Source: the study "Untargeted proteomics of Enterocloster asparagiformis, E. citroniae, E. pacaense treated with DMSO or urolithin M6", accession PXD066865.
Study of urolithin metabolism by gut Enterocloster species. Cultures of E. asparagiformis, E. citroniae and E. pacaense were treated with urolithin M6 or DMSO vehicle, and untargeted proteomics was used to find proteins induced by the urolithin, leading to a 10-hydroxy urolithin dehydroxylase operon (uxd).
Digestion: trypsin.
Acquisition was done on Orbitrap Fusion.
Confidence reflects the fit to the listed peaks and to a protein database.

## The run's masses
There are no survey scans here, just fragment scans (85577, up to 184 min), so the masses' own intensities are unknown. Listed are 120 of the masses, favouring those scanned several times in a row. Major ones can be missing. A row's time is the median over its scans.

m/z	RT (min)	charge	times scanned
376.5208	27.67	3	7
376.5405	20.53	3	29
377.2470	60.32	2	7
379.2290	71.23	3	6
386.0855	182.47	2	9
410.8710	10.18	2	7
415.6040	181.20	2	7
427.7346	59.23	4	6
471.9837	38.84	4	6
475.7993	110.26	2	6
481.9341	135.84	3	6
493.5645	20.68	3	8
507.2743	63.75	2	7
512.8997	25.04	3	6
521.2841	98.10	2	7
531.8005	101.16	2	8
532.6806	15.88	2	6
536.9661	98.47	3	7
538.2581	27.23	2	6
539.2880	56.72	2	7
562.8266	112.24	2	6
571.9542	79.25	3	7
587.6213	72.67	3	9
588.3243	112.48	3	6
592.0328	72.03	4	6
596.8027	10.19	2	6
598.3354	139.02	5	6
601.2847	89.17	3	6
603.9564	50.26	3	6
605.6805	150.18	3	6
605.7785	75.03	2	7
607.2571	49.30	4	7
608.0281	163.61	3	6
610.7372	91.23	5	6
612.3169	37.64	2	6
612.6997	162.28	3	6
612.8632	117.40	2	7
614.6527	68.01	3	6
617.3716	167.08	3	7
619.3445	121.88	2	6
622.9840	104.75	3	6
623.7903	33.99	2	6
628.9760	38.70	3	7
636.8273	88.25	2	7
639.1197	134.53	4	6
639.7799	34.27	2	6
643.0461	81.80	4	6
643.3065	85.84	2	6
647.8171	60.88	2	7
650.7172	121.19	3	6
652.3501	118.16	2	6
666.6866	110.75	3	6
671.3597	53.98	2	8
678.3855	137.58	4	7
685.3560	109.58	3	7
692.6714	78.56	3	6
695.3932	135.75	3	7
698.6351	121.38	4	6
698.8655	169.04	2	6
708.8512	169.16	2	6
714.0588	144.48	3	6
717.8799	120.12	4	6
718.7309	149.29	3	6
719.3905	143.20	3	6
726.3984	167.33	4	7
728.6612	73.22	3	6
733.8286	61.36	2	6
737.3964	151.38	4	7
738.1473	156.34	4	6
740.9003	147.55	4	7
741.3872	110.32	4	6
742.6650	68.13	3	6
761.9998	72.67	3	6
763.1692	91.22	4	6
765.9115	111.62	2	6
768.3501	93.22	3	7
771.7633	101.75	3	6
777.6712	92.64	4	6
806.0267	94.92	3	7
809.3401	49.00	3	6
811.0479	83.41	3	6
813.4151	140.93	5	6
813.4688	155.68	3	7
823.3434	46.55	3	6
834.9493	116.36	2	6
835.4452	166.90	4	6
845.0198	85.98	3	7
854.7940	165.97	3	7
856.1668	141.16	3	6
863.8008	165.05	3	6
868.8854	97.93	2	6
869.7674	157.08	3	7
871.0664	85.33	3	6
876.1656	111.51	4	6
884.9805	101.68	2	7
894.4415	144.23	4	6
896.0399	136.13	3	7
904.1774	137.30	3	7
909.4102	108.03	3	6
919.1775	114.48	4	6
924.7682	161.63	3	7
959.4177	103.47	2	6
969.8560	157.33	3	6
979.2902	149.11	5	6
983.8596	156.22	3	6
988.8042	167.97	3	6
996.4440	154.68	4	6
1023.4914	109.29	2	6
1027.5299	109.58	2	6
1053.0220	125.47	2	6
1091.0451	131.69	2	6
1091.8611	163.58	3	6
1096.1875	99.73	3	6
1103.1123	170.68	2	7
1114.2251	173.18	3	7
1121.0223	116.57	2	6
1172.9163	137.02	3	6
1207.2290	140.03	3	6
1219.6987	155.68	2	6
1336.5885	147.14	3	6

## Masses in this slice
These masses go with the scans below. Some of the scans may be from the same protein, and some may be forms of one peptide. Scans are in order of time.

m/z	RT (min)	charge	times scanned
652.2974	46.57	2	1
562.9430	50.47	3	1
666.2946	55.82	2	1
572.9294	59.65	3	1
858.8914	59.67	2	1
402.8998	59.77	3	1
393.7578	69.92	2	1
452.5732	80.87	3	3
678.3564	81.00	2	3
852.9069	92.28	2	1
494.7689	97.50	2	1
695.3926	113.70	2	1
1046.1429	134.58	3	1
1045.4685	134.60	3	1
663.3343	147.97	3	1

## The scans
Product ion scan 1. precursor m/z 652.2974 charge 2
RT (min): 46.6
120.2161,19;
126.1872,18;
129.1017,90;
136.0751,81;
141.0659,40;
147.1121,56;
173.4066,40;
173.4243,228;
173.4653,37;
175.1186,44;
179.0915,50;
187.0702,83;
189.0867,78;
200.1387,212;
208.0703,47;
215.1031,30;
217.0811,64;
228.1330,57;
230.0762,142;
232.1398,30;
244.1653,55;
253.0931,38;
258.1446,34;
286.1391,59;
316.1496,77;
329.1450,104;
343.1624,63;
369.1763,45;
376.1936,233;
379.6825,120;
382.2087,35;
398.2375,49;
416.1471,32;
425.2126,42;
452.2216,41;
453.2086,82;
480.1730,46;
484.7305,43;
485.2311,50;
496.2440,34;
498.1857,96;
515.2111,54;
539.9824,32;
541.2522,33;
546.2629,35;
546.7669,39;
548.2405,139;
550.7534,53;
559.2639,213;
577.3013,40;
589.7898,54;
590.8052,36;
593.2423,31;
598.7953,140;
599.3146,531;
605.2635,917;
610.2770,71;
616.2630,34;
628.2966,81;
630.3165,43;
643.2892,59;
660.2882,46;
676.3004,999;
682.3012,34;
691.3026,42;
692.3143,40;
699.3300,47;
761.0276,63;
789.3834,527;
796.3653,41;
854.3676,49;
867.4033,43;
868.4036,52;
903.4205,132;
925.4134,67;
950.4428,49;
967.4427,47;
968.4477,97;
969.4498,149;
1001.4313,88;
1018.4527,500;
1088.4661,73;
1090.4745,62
What each peak is:
175.1186,y1+
232.1398,y2+
376.1936,y4+
548.2405,y6+
605.2635,y7+
676.3004,y8+
789.3834,y9+
903.4205,y10+
452.2216,y10++
1018.4527,y11+
559.2639,y12++
187.0702,b2+
286.1391,b3+
515.2111,b5+
628.2966,b6+
699.3300,b7+
1001.4313,y11-NH3+
550.7534,y12-NH3++
498.1857,b5-NH3+
610.2770,b6-H2O+
682.3012,b7-NH3+
258.1446,a3+
643.2892,parent-H2O++
200.1387,int NL-CO
215.1031,int DV
228.1330,int NL
230.0762,int DN
329.1450,int VDN
343.1624,int DNL
Assignment: ADVDNLAGGDGSGR
Reliability: 99%
Competing matches: none found
From: 2-dehydro-3-deoxygluconokinase (ABID13_001087, A0A3E2VLF0, Enterocloster citroniae)

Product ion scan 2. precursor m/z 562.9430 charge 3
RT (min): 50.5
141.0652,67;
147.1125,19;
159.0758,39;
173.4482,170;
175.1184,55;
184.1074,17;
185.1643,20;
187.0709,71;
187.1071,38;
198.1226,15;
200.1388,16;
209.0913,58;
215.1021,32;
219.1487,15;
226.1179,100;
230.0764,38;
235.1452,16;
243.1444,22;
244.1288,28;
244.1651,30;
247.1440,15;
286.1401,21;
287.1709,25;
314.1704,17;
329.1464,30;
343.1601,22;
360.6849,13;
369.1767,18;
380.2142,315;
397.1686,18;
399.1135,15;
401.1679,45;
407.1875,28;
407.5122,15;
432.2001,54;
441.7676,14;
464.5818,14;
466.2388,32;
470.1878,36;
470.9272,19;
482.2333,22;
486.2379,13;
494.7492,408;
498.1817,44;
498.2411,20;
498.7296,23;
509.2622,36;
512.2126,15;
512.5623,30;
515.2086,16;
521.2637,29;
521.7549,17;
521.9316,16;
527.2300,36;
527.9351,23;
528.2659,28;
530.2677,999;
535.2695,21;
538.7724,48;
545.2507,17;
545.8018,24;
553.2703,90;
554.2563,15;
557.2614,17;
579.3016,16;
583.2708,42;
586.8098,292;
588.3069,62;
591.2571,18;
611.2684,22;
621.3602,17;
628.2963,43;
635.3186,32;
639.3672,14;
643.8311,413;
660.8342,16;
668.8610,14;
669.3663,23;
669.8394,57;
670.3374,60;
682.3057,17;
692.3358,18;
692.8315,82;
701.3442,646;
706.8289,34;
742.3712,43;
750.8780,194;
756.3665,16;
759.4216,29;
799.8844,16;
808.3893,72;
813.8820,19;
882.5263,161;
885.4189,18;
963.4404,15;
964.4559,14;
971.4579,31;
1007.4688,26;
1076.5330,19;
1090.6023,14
Relative to scan 1, the neutral mass is about 383.23 Da heavier. The peaks in common include scan 1's b2+, b3+, b5+, b6+ and y1+. Moved by the same mass, divided by the ion's charge: that scan's y4+ to 759.4216 (y7+ here), y10++ to 643.8311 (y13++ here), y12++ to 750.8780 (y15++ here).
What each peak is:
175.1184,y1+
759.4216,y7+
380.2142,y7++
466.2388,y9++
494.7492,y10++
530.2677,y11++
586.8098,y12++
643.8311,y13++
701.3442,y14++
750.8780,y15++
808.3893,y16++
187.0709,b2+
286.1401,b3+
401.1679,b4+
515.2086,b5+
628.2963,b6+
692.8315,b15++
971.4579,y10-NH3+
486.2379,y10-NH3++
521.2637,y11-H2O++
521.7549,y11-NH3++
635.3186,y13-NH3++
692.3358,y14-H2O++
742.3712,y15-NH3++
799.8844,y16-NH3++
498.1817,b5-NH3+
611.2684,b6-NH3+
682.3057,b7-NH3+
159.0758,a2+
187.1071,int DV-CO
215.1021,int DV
230.0764,int DN
329.1464,int VDN
343.1601,int DNL
Assignment: ADVDNLAGGDGSGRVQR
Reliability: 99%
Competing matches: none found
From: 2-dehydro-3-deoxygluconokinase (ABID13_001087, A0A3E2VLF0, Enterocloster citroniae)

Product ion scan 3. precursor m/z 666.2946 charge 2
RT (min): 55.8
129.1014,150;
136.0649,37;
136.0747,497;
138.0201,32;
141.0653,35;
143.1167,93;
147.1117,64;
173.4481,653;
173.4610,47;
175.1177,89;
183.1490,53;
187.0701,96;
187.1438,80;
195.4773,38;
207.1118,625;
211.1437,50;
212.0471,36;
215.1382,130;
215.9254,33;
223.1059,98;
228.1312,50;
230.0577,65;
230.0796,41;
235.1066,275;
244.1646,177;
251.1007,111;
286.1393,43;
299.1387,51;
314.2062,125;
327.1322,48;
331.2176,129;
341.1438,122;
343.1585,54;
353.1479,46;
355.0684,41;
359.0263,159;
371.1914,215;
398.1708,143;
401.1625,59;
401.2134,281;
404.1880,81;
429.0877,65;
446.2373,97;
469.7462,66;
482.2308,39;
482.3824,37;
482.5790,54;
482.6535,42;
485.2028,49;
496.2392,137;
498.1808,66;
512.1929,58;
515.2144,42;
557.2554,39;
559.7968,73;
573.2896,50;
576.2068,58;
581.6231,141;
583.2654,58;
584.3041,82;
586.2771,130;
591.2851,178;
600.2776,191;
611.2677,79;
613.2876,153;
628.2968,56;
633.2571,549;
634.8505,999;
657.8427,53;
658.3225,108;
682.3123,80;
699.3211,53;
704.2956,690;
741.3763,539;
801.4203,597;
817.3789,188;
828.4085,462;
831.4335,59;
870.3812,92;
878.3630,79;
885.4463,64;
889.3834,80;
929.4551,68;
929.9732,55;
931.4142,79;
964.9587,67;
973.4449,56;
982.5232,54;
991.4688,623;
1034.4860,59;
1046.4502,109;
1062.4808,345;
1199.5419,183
Against scan 1, this peptide measures about 27.99 Da heavier. Shared peaks include that scan's b2+, b3+, b5+, b6+, b7+ and y1+. Shifted by that mass: scan 1's y4+ to 404.1880, y7+ to 633.2571, y8+ to 704.2956, y9+ to 817.3789, y10+ to 931.4142.
What each peak is:
175.1177,y1+
404.1880,y4+
633.2571,y7+
704.2956,y8+
817.3789,y9+
931.4142,y10+
1046.4502,y11+
187.0701,b2+
286.1393,b3+
401.1625,b4+
515.2144,b5+
628.2968,b6+
699.3211,b7+
498.1808,b5-NH3+
611.2677,b6-NH3+
682.3123,b7-NH3+
Assignment: ADVDNLAGGDGS(+27.99)GR
Reliability: 85%
Competing matches: none found
From: 2-dehydro-3-deoxygluconokinase (ABID13_001087, A0A3E2VLF0, Enterocloster citroniae)

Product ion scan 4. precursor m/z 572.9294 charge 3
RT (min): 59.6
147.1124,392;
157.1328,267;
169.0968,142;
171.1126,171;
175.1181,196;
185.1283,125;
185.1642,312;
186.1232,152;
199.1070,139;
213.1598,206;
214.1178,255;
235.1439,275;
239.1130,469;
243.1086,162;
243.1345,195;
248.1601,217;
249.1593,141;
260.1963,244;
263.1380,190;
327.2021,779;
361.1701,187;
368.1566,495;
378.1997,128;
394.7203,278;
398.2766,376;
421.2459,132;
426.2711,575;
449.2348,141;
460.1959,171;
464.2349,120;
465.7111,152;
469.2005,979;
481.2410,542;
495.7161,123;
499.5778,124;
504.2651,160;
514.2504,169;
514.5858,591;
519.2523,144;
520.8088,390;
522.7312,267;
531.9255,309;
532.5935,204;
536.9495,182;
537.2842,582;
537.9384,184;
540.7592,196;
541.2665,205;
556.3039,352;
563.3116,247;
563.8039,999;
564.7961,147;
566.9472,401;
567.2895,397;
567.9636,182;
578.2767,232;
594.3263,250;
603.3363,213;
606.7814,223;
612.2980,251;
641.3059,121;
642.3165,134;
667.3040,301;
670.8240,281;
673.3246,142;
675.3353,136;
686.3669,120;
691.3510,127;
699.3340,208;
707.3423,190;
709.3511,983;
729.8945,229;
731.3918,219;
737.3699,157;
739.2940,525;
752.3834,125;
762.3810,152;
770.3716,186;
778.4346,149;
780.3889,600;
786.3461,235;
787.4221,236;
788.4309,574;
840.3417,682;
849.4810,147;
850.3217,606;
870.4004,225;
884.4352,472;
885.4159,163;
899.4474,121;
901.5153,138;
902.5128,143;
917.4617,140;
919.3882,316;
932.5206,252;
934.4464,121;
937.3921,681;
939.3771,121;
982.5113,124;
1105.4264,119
What each peak is:
147.1124,y1+
248.1601,y2+
464.2349,y4+
578.2767,y5+
739.2940,y6+
840.3417,y7+
937.3921,y8+
469.2005,y8++
239.1130,b2+
368.1566,b3+
481.2410,b4+
594.3263,b5+
709.3511,b6+
780.3889,b7+
919.3882,y8-H2O+
460.1959,y8-H2O++
495.7161,y9-H2O++
762.3810,b7-H2O+
Assignment: THELIDAPTC[+58.0055]NSETK
Reliability: 90%
Competing matches: none found
From: Molecular chaperone Hsp90 (ABID13_001418, A0A3E2VID7, Enterocloster citroniae)

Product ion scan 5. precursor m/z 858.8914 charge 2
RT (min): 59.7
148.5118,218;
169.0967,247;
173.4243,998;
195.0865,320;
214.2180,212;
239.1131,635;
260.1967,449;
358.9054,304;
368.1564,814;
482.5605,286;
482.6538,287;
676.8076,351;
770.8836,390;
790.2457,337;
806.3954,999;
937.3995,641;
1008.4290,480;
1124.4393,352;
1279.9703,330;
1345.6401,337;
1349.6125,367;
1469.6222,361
The same neutral mass as scan 4, at another charge and at about the same time. Shared peaks include that scan's b2+, b3+ and y8+.
What each peak is:
937.3995,y8+
1008.4290,y9+
1349.6125,y12+
239.1131,b2+
368.1564,b3+
1469.6222,b13+
Assignment: THELIDAPTC[+58.0055]NSETK
Reliability: 90%
Competing matches: none found
From: Molecular chaperone Hsp90 (ABID13_001418, A0A3E2VID7, Enterocloster citroniae)

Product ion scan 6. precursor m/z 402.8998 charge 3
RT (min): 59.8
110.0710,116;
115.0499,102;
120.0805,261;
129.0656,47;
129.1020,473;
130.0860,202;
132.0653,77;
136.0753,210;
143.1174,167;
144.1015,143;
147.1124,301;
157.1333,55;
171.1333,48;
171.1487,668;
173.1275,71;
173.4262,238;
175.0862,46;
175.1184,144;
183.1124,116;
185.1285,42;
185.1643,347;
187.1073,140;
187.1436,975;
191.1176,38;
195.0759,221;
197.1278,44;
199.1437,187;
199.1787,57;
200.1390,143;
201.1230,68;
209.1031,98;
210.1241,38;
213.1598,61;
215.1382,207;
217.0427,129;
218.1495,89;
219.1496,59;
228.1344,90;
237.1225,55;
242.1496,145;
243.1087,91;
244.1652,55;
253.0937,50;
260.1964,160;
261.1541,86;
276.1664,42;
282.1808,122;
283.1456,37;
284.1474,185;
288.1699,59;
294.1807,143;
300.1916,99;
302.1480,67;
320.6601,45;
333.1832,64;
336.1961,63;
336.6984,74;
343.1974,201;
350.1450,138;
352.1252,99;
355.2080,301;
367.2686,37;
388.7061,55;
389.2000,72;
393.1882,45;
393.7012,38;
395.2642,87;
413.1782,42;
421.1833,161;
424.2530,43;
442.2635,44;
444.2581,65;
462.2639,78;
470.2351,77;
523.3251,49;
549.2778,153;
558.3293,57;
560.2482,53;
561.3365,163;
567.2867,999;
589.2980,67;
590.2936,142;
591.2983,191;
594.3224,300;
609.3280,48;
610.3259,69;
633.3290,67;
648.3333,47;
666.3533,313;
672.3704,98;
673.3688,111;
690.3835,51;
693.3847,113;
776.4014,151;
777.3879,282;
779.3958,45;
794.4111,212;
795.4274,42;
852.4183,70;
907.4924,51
What each peak is:
147.1124,y1+
218.1495,y2+
355.2080,y3+
470.2351,y4+
567.2867,y5+
284.1474,y5++
666.3533,y6+
794.4111,y7+
907.4924,y8+
199.1437,b2+
300.1916,b3+
129.1020,y1-H2O+
130.0860,y1-NH3+
200.1390,y2-H2O+
201.1230,y2-NH3+
549.2778,y5-H2O+
776.4014,y7-H2O+
777.3879,y7-NH3+
388.7061,y7-H2O++
389.2000,y7-NH3++
282.1808,b3-H2O+
395.2642,b4-H2O+
523.3251,b5-H2O+
171.1487,a2+
343.1974,int TIQ
350.1450,int PDH
421.1833,int PDHA
442.2635,int VTIQ
110.0710,immonium H
Assignment: VVTIQVPDHAK
Reliability: 99%
Competing matches: none found
From: DUF4190 domain-containing protein (WMQ36_21925, A0ABV1DB79, Enterocloster hominis)

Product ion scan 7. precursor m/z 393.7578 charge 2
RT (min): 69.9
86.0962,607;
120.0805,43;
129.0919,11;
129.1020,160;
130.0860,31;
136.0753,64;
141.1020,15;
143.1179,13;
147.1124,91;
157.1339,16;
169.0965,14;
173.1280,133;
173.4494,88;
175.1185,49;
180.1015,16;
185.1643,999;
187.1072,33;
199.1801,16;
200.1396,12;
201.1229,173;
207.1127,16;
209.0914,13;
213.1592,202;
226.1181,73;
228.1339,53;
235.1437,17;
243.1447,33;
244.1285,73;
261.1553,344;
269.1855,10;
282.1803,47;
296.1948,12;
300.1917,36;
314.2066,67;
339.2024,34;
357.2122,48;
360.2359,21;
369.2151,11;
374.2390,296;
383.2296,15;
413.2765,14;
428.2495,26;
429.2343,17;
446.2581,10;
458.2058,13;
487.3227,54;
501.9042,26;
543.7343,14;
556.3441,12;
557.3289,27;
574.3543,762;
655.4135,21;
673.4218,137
What each peak is:
147.1124,y1+
261.1553,y2+
374.2390,y3+
487.3227,y4+
574.3543,y5+
673.4218,y6+
213.1592,b2+
300.1917,b3+
413.2765,b4+
129.1020,y1-H2O+
130.0860,y1-NH3+
243.1447,y2-H2O+
244.1285,y2-NH3+
357.2122,y3-NH3+
556.3441,y5-H2O+
557.3289,y5-NH3+
655.4135,y6-H2O+
282.1803,b3-H2O+
185.1643,a2+
169.0965,int VS-H2O
173.1280,int SI-CO
187.1072,int VS
200.1396,int LN-CO
201.1229,int SI
228.1339,int LN
296.1948,int SIL-H2O
314.2066,int SIL
428.2495,int SILN
86.0962,immonium L/I
Assignment: LVSILNK
Reliability: 99%
Competing matches: none found
From: Citrate transporter (ABID13_002768, A0A3E2VK91, Enterocloster citroniae)

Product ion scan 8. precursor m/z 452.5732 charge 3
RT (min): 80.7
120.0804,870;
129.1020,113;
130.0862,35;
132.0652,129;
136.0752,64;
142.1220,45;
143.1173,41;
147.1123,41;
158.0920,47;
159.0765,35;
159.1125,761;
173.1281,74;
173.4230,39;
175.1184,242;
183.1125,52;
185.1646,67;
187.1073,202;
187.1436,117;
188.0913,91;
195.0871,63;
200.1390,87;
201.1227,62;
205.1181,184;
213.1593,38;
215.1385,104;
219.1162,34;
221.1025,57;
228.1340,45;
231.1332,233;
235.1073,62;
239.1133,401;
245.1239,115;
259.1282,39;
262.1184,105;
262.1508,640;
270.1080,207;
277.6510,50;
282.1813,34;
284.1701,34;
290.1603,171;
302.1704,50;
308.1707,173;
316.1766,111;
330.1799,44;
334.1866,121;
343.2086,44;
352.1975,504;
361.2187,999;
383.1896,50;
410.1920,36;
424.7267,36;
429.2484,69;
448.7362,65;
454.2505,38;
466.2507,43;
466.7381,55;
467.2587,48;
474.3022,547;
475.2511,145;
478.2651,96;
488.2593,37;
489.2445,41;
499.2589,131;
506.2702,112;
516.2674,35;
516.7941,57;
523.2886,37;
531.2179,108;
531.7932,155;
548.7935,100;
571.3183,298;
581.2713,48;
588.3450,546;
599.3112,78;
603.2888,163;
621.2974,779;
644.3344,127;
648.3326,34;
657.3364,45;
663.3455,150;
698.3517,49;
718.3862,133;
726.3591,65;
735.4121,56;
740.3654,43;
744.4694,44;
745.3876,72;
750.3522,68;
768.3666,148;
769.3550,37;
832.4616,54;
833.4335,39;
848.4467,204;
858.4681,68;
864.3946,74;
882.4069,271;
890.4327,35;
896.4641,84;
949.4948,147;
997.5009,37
What each peak is:
175.1184,y1+
262.1508,y2+
361.2187,y3+
474.3022,y4+
588.3450,y5+
735.4121,y6+
239.1133,b2+
352.1975,b3+
506.2702,b5+
621.2974,b6+
768.3666,b7+
882.4069,b8+
158.0920,y1-NH3+
245.1239,y2-NH3+
343.2086,y3-H2O+
571.3183,y5-NH3+
718.3862,y6-NH3+
890.4327,y8-NH3+
221.1025,b2-H2O+
334.1866,b3-H2O+
488.2593,b5-H2O+
603.2888,b6-H2O+
750.3522,b7-H2O+
864.3946,b8-H2O+
489.2445,b9-H2O++
740.3654,a7+
159.1125,int VS-CO
185.1646,int LV-CO
187.1073,int VS
187.1436,int TI-CO
200.1390,int NL-CO
213.1593,int LV
215.1385,int TI
228.1340,int NL
262.1184,int FN
270.1080,int PGD
383.1896,int IPGD
531.2179,int PGDFN
120.0804,immonium F
Assignment: HTIPGDFNLVSR
Reliability: 99%
Competing matches: none found
From: 2-dehydro-3-deoxygluconokinase (ABID13_001087, A0A3E2VLF0, Enterocloster citroniae)

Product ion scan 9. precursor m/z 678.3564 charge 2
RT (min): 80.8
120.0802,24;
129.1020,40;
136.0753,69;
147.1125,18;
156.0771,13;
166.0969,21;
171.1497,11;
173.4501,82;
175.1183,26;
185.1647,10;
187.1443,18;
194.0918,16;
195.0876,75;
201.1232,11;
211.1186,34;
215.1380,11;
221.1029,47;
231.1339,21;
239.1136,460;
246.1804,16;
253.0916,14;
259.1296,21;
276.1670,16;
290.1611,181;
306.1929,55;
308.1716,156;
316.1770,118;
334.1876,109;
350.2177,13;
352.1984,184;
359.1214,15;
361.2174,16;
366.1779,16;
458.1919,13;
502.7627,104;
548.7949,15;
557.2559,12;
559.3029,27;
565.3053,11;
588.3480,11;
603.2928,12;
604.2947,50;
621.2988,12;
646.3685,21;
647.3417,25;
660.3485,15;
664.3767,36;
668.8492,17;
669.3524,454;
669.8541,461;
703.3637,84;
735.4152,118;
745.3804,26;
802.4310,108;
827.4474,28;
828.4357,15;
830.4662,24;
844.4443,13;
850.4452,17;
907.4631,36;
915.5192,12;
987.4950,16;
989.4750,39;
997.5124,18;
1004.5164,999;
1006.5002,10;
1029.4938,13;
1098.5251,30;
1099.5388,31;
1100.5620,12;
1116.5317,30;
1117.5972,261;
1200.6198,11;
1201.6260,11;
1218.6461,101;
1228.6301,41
The same neutral mass as scan 8, at another charge and at about the same time. The peaks in common include scan 8's b2+, b3+, b6+, y1+, y3+, y5+ and y6+.
What each peak is:
175.1183,y1+
361.2174,y3+
588.3480,y5+
735.4152,y6+
850.4452,y7+
907.4631,y8+
1004.5164,y9+
502.7627,y9++
1117.5972,y10+
559.3029,y10++
1218.6461,y11+
239.1136,b2+
352.1984,b3+
621.2988,b6+
987.4950,y9-NH3+
1201.6260,y11-NH3+
221.1029,b2-H2O+
334.1876,b3-H2O+
603.2928,b6-H2O+
211.1186,a2+
669.3524,parent-H2O++
187.1443,int TI-CO
215.1380,int TI
120.0802,immonium F
669.8541,parent-H2O++ isotope
Assignment: HTIPGDFNLVSR
Reliability: 99%
Competing matches: none found
From: 2-dehydro-3-deoxygluconokinase (ABID13_001087, A0A3E2VLF0, Enterocloster citroniae)

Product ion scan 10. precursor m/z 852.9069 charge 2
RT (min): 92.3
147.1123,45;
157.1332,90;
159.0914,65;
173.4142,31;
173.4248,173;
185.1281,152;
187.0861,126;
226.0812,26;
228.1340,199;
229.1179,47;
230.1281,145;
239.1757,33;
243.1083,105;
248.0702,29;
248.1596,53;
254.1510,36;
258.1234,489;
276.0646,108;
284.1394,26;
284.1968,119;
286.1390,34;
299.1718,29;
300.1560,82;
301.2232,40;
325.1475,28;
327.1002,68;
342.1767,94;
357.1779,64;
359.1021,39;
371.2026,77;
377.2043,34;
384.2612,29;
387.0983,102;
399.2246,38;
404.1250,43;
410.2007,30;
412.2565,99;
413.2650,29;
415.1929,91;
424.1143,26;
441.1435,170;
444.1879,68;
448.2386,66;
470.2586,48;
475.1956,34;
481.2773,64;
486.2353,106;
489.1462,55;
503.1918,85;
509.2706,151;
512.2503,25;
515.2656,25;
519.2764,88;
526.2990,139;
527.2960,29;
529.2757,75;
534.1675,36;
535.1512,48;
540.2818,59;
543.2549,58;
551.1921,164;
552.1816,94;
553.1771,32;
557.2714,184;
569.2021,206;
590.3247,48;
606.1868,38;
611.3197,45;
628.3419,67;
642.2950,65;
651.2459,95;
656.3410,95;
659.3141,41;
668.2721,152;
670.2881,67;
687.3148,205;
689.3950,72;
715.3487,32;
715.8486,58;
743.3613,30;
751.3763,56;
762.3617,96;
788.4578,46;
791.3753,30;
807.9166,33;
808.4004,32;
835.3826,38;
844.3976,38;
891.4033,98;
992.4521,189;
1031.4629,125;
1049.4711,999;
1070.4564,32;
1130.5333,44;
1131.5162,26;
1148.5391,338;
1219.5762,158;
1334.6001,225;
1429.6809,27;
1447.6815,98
What each peak is:
147.1123,y1+
248.1596,y2+
377.2043,y3+
448.2386,y4+
519.2764,y5+
762.3617,y7+
891.4033,y8+
992.4521,y9+
1049.4711,y10+
1148.5391,y11+
1219.5762,y12+
1334.6001,y13+
1447.6815,y14+
258.1234,b2+
371.2026,b3+
486.2353,b4+
557.2714,b5+
656.3410,b6+
1031.4629,y10-H2O+
1130.5333,y11-H2O+
1131.5162,y11-NH3+
1429.6809,y14-H2O+
715.3487,y14-H2O++
230.1281,a2+
529.2757,a5+
628.3419,a6+
844.3976,parent-NH3++
228.1340,int AVG
229.1179,int LD
286.1390,int DAV
300.1560,int LDA
399.2246,int LDAV
159.0914,immonium W
Assignment: AWLDAVGTENEAAETK
Reliability: 99%
Competing matches: none found
From: Molecular chaperone Hsp90 (ABID13_001418, A0A3E2VID7, Enterocloster citroniae)

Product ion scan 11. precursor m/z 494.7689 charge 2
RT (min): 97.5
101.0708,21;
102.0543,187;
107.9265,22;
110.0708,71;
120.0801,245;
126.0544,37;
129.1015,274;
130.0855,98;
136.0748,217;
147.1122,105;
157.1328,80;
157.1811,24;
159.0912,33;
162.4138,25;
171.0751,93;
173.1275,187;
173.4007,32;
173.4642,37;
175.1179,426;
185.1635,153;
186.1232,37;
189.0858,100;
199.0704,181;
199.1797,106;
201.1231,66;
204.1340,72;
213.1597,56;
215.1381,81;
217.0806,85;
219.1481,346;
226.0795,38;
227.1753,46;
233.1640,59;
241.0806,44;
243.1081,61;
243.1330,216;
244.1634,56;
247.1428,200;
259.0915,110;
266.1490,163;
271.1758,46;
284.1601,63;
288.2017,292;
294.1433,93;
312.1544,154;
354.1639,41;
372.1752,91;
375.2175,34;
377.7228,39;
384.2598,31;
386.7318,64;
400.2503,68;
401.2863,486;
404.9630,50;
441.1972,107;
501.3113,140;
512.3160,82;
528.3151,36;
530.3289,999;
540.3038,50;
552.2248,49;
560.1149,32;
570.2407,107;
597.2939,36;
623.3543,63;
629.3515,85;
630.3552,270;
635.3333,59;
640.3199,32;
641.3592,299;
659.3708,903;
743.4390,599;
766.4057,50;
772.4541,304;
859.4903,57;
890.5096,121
What each peak is:
175.1179,y1+
288.2017,y2+
401.2863,y3+
530.3289,y4+
659.3708,y5+
772.4541,y6+
386.7318,y6++
859.4903,y7+
217.0806,b2+
271.1758,y2-NH3+
384.2598,y3-NH3+
512.3160,y4-H2O+
641.3592,y5-H2O+
377.7228,y6-H2O++
199.0704,b2-H2O+
312.1544,b3-H2O+
441.1972,b4-H2O+
570.2407,b5-H2O+
102.0543,a1+
189.0858,a2+
173.1275,int SL-CO
199.1797,int LI-CO
201.1231,int SL
215.1381,int LE-CO
227.1753,int LI
241.0806,int EE-H2O
243.1330,int LE
259.0915,int EE
354.1639,int LEE-H2O
372.1752,int LEE
Assignment: ESLEELIR
Reliability: 90%
Competing matches: ESLEELLR (10%)
Leucine and isoleucine cannot be told apart here.
From: DUF4190 domain-containing protein (WMQ36_21925, A0ABV1DB79, Enterocloster hominis)

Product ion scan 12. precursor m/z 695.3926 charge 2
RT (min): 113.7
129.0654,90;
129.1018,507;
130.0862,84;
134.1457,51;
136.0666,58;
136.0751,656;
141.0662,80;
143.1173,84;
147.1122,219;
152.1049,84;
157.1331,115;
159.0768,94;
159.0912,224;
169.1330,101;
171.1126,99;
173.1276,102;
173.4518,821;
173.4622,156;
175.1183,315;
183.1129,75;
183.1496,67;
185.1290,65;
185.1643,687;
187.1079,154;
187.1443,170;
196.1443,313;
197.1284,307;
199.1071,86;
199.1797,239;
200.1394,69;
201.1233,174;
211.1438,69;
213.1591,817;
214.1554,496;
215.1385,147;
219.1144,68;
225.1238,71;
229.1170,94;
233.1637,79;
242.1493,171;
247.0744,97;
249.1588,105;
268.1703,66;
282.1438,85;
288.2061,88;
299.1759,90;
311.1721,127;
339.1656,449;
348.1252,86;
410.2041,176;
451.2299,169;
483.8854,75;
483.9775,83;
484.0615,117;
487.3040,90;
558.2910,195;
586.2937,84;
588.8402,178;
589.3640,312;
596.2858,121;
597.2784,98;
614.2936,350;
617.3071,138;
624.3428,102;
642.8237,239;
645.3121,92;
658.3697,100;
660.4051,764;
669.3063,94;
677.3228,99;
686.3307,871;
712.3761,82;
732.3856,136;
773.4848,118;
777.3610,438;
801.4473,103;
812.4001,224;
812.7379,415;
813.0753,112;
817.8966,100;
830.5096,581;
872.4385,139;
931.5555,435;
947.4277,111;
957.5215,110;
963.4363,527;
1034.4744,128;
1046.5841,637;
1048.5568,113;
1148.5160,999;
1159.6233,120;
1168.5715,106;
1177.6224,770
What each peak is:
175.1183,y1+
288.2061,y2+
589.3640,y5+
660.4051,y6+
773.4848,y7+
830.5096,y8+
931.5555,y9+
1046.5841,y10+
1177.6224,y11+
213.1591,b2+
1159.6233,y11-H2O+
712.3761,b7-H2O+
185.1643,a2+
242.1493,int GIA
Assignment: VLMDTGIASTLIR
Reliability: 90%
Competing matches: VLMDTGIASTIIR (10%)
Leucine and isoleucine cannot be told apart here.
From: Citrate transporter (ABID13_002768, A0A3E2VK91, Enterocloster citroniae)

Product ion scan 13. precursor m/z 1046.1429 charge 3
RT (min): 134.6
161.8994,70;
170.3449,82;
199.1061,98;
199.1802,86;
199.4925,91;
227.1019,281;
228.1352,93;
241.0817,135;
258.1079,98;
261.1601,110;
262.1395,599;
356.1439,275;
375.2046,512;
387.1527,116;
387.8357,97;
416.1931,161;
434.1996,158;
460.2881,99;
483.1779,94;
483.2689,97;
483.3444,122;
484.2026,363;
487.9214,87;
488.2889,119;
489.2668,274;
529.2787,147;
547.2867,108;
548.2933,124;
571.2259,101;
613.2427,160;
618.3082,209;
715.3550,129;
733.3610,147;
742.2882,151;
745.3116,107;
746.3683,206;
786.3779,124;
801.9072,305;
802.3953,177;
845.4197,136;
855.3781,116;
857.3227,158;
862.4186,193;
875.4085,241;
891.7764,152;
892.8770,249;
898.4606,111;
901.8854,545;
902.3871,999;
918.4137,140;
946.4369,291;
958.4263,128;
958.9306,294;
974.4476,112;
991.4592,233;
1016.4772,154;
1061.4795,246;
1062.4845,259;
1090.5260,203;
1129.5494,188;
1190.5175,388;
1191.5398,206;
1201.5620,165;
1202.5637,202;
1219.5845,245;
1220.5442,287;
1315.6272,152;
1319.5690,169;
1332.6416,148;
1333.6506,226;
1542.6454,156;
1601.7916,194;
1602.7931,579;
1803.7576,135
What each peak is:
262.1395,y2+
489.2668,y4+
618.3082,y5+
746.3683,y6+
875.4085,y7+
946.4369,y8+
1061.4795,y9+
1190.5175,y10+
1319.5690,y11+
901.8854,y15++
958.4263,y16++
434.1996,b5+
547.2867,b6+
733.3610,b7+
862.4186,b8+
991.4592,b9+
1090.5260,b10+
1219.5845,b11+
1332.6416,b12+
892.8770,y15-H2O++
416.1931,b5-H2O+
529.2787,b6-H2O+
715.3550,b7-H2O+
1201.5620,b11-H2O+
356.1439,int PEE
375.2046,int GGFI
387.1527,int EEQ
484.2026,int PEEQ
613.2427,int PEEQE
742.2882,int PEEQEE
548.2933,b6+ isotope
902.3871,y15++ isotope
958.9306,y16++ isotope
1062.4845,y9+ isotope
1202.5637,b11-H2O+ isotope
1333.6506,b12+ isotope
Assignment: TAGGFIWEEVELPEEQEEDAEQENLKD via the M+2 peak
Reliability: 99%
Competing matches: none found
From: Nuclease-associated modular DNA-binding 1 domain-containing protein (ABID13_000105, A0A3E2VFI1, Enterocloster citroniae)

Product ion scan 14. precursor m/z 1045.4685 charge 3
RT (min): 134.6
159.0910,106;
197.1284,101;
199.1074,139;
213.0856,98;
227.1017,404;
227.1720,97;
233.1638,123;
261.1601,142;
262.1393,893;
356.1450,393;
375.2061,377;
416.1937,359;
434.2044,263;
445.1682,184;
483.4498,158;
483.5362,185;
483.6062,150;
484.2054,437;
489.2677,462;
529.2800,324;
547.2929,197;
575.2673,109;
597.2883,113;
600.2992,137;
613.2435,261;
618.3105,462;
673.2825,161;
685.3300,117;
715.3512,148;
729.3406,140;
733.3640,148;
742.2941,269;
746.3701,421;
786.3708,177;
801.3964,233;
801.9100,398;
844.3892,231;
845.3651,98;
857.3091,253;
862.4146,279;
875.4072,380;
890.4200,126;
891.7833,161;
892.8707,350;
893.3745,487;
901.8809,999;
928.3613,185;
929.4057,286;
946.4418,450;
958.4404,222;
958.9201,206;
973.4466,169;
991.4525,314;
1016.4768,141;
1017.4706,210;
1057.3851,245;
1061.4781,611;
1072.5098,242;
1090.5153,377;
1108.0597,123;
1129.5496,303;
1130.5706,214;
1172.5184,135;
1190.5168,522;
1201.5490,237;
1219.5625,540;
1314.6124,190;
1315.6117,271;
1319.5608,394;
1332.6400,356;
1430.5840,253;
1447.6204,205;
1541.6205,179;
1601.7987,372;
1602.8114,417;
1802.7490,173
What each peak is:
262.1393,y2+
489.2677,y4+
618.3105,y5+
746.3701,y6+
875.4072,y7+
946.4418,y8+
1061.4781,y9+
1190.5168,y10+
1319.5608,y11+
1447.6204,y12+
1802.7490,y15+
901.8809,y15++
434.2044,b5+
547.2929,b6+
733.3640,b7+
862.4146,b8+
991.4525,b9+
1090.5153,b10+
1219.5625,b11+
1332.6400,b12+
600.2992,y5-H2O+
729.3406,y6-NH3+
1172.5184,y10-H2O+
1430.5840,y12-NH3+
892.8707,y15-H2O++
893.3745,y15-NH3++
416.1937,b5-H2O+
529.2800,b6-H2O+
715.3512,b7-H2O+
844.3892,b8-H2O+
973.4466,b9-H2O+
1072.5098,b10-H2O+
1201.5490,b11-H2O+
199.1074,int PE-CO
227.1017,int PE
233.1638,int FI-CO
261.1601,int FI
356.1450,int PEE
375.2061,int GGFI
484.2054,int PEEQ
613.2435,int PEEQE
742.2941,int PEEQEE
159.0910,immonium W
Assignment: TAGGFIWEEVELPEEQEEDAEQENLKD
Reliability: 99%
Competing matches: none found
From: Nuclease-associated modular DNA-binding 1 domain-containing protein (ABID13_000105, A0A3E2VFI1, Enterocloster citroniae)

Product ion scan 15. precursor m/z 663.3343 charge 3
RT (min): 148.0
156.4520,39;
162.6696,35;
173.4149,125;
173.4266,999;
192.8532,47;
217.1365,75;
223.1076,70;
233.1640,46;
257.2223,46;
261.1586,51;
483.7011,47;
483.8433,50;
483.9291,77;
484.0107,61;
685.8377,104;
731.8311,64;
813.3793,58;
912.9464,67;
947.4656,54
What each peak is: no ion series assigned
Assignment: unassigned

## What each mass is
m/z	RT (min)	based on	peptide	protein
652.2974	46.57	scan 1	ADVDNLAGGDGSGR	2-dehydro-3-deoxygluconokinase (A0A3E2VLF0)
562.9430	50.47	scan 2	ADVDNLAGGDGSGRVQR	2-dehydro-3-deoxygluconokinase (A0A3E2VLF0)
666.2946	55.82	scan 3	ADVDNLAGGDGS(+27.99)GR	2-dehydro-3-deoxygluconokinase (A0A3E2VLF0)
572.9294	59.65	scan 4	THELIDAPTC[+58.0055]NSETK	Molecular chaperone Hsp90 (A0A3E2VID7)
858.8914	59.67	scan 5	THELIDAPTC[+58.0055]NSETK	Molecular chaperone Hsp90 (A0A3E2VID7)
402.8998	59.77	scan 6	VVTIQVPDHAK	DUF4190 domain-containing protein (A0ABV1DB79)
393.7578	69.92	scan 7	LVSILNK	Citrate transporter (A0A3E2VK91)
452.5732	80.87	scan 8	HTIPGDFNLVSR	2-dehydro-3-deoxygluconokinase (A0A3E2VLF0)
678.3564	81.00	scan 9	HTIPGDFNLVSR	2-dehydro-3-deoxygluconokinase (A0A3E2VLF0)
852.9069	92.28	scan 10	AWLDAVGTENEAAETK	Molecular chaperone Hsp90 (A0A3E2VID7)
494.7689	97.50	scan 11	ESLEELIR	DUF4190 domain-containing protein (A0ABV1DB79)
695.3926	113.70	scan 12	VLMDTGIASTLIR	Citrate transporter (A0A3E2VK91)
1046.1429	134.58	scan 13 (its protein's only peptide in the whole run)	TAGGFIWEEVELPEEQEEDAEQENLKD via the M+2 peak	Nuclease-associated modular DNA-binding 1 domain-containing protein (A0A3E2VFI1) (rests on one peptide)
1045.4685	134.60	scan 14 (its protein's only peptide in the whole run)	TAGGFIWEEVELPEEQEEDAEQENLKD	Nuclease-associated modular DNA-binding 1 domain-containing protein (A0A3E2VFI1) (rests on one peptide)
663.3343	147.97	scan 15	unlabelled	-

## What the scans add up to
- Scans 1, 2, 3, 8 and 9: 3 peptides of 2-dehydro-3-deoxygluconokinase (ABID13_001087, A0A3E2VLF0, Enterocloster citroniae). These scans cover residues 315-343 of its 343 residues.
- Scans 4, 5 and 10: 2 peptides of Molecular chaperone Hsp90 (ABID13_001418, A0A3E2VID7, Enterocloster citroniae). These scans cover residues 13-27 and 32-47 of its 119 residues.
- Scans 6 and 11: 2 peptides of DUF4190 domain-containing protein (WMQ36_21925, A0ABV1DB79, Enterocloster hominis). These scans cover residues 91-98 and 115-125 of its 202 residues.
- Scans 7 and 12: 2 peptides of Citrate transporter (ABID13_002768, A0A3E2VK91, Enterocloster citroniae). These scans cover residues 69-75 and 100-112 of its 464 residues.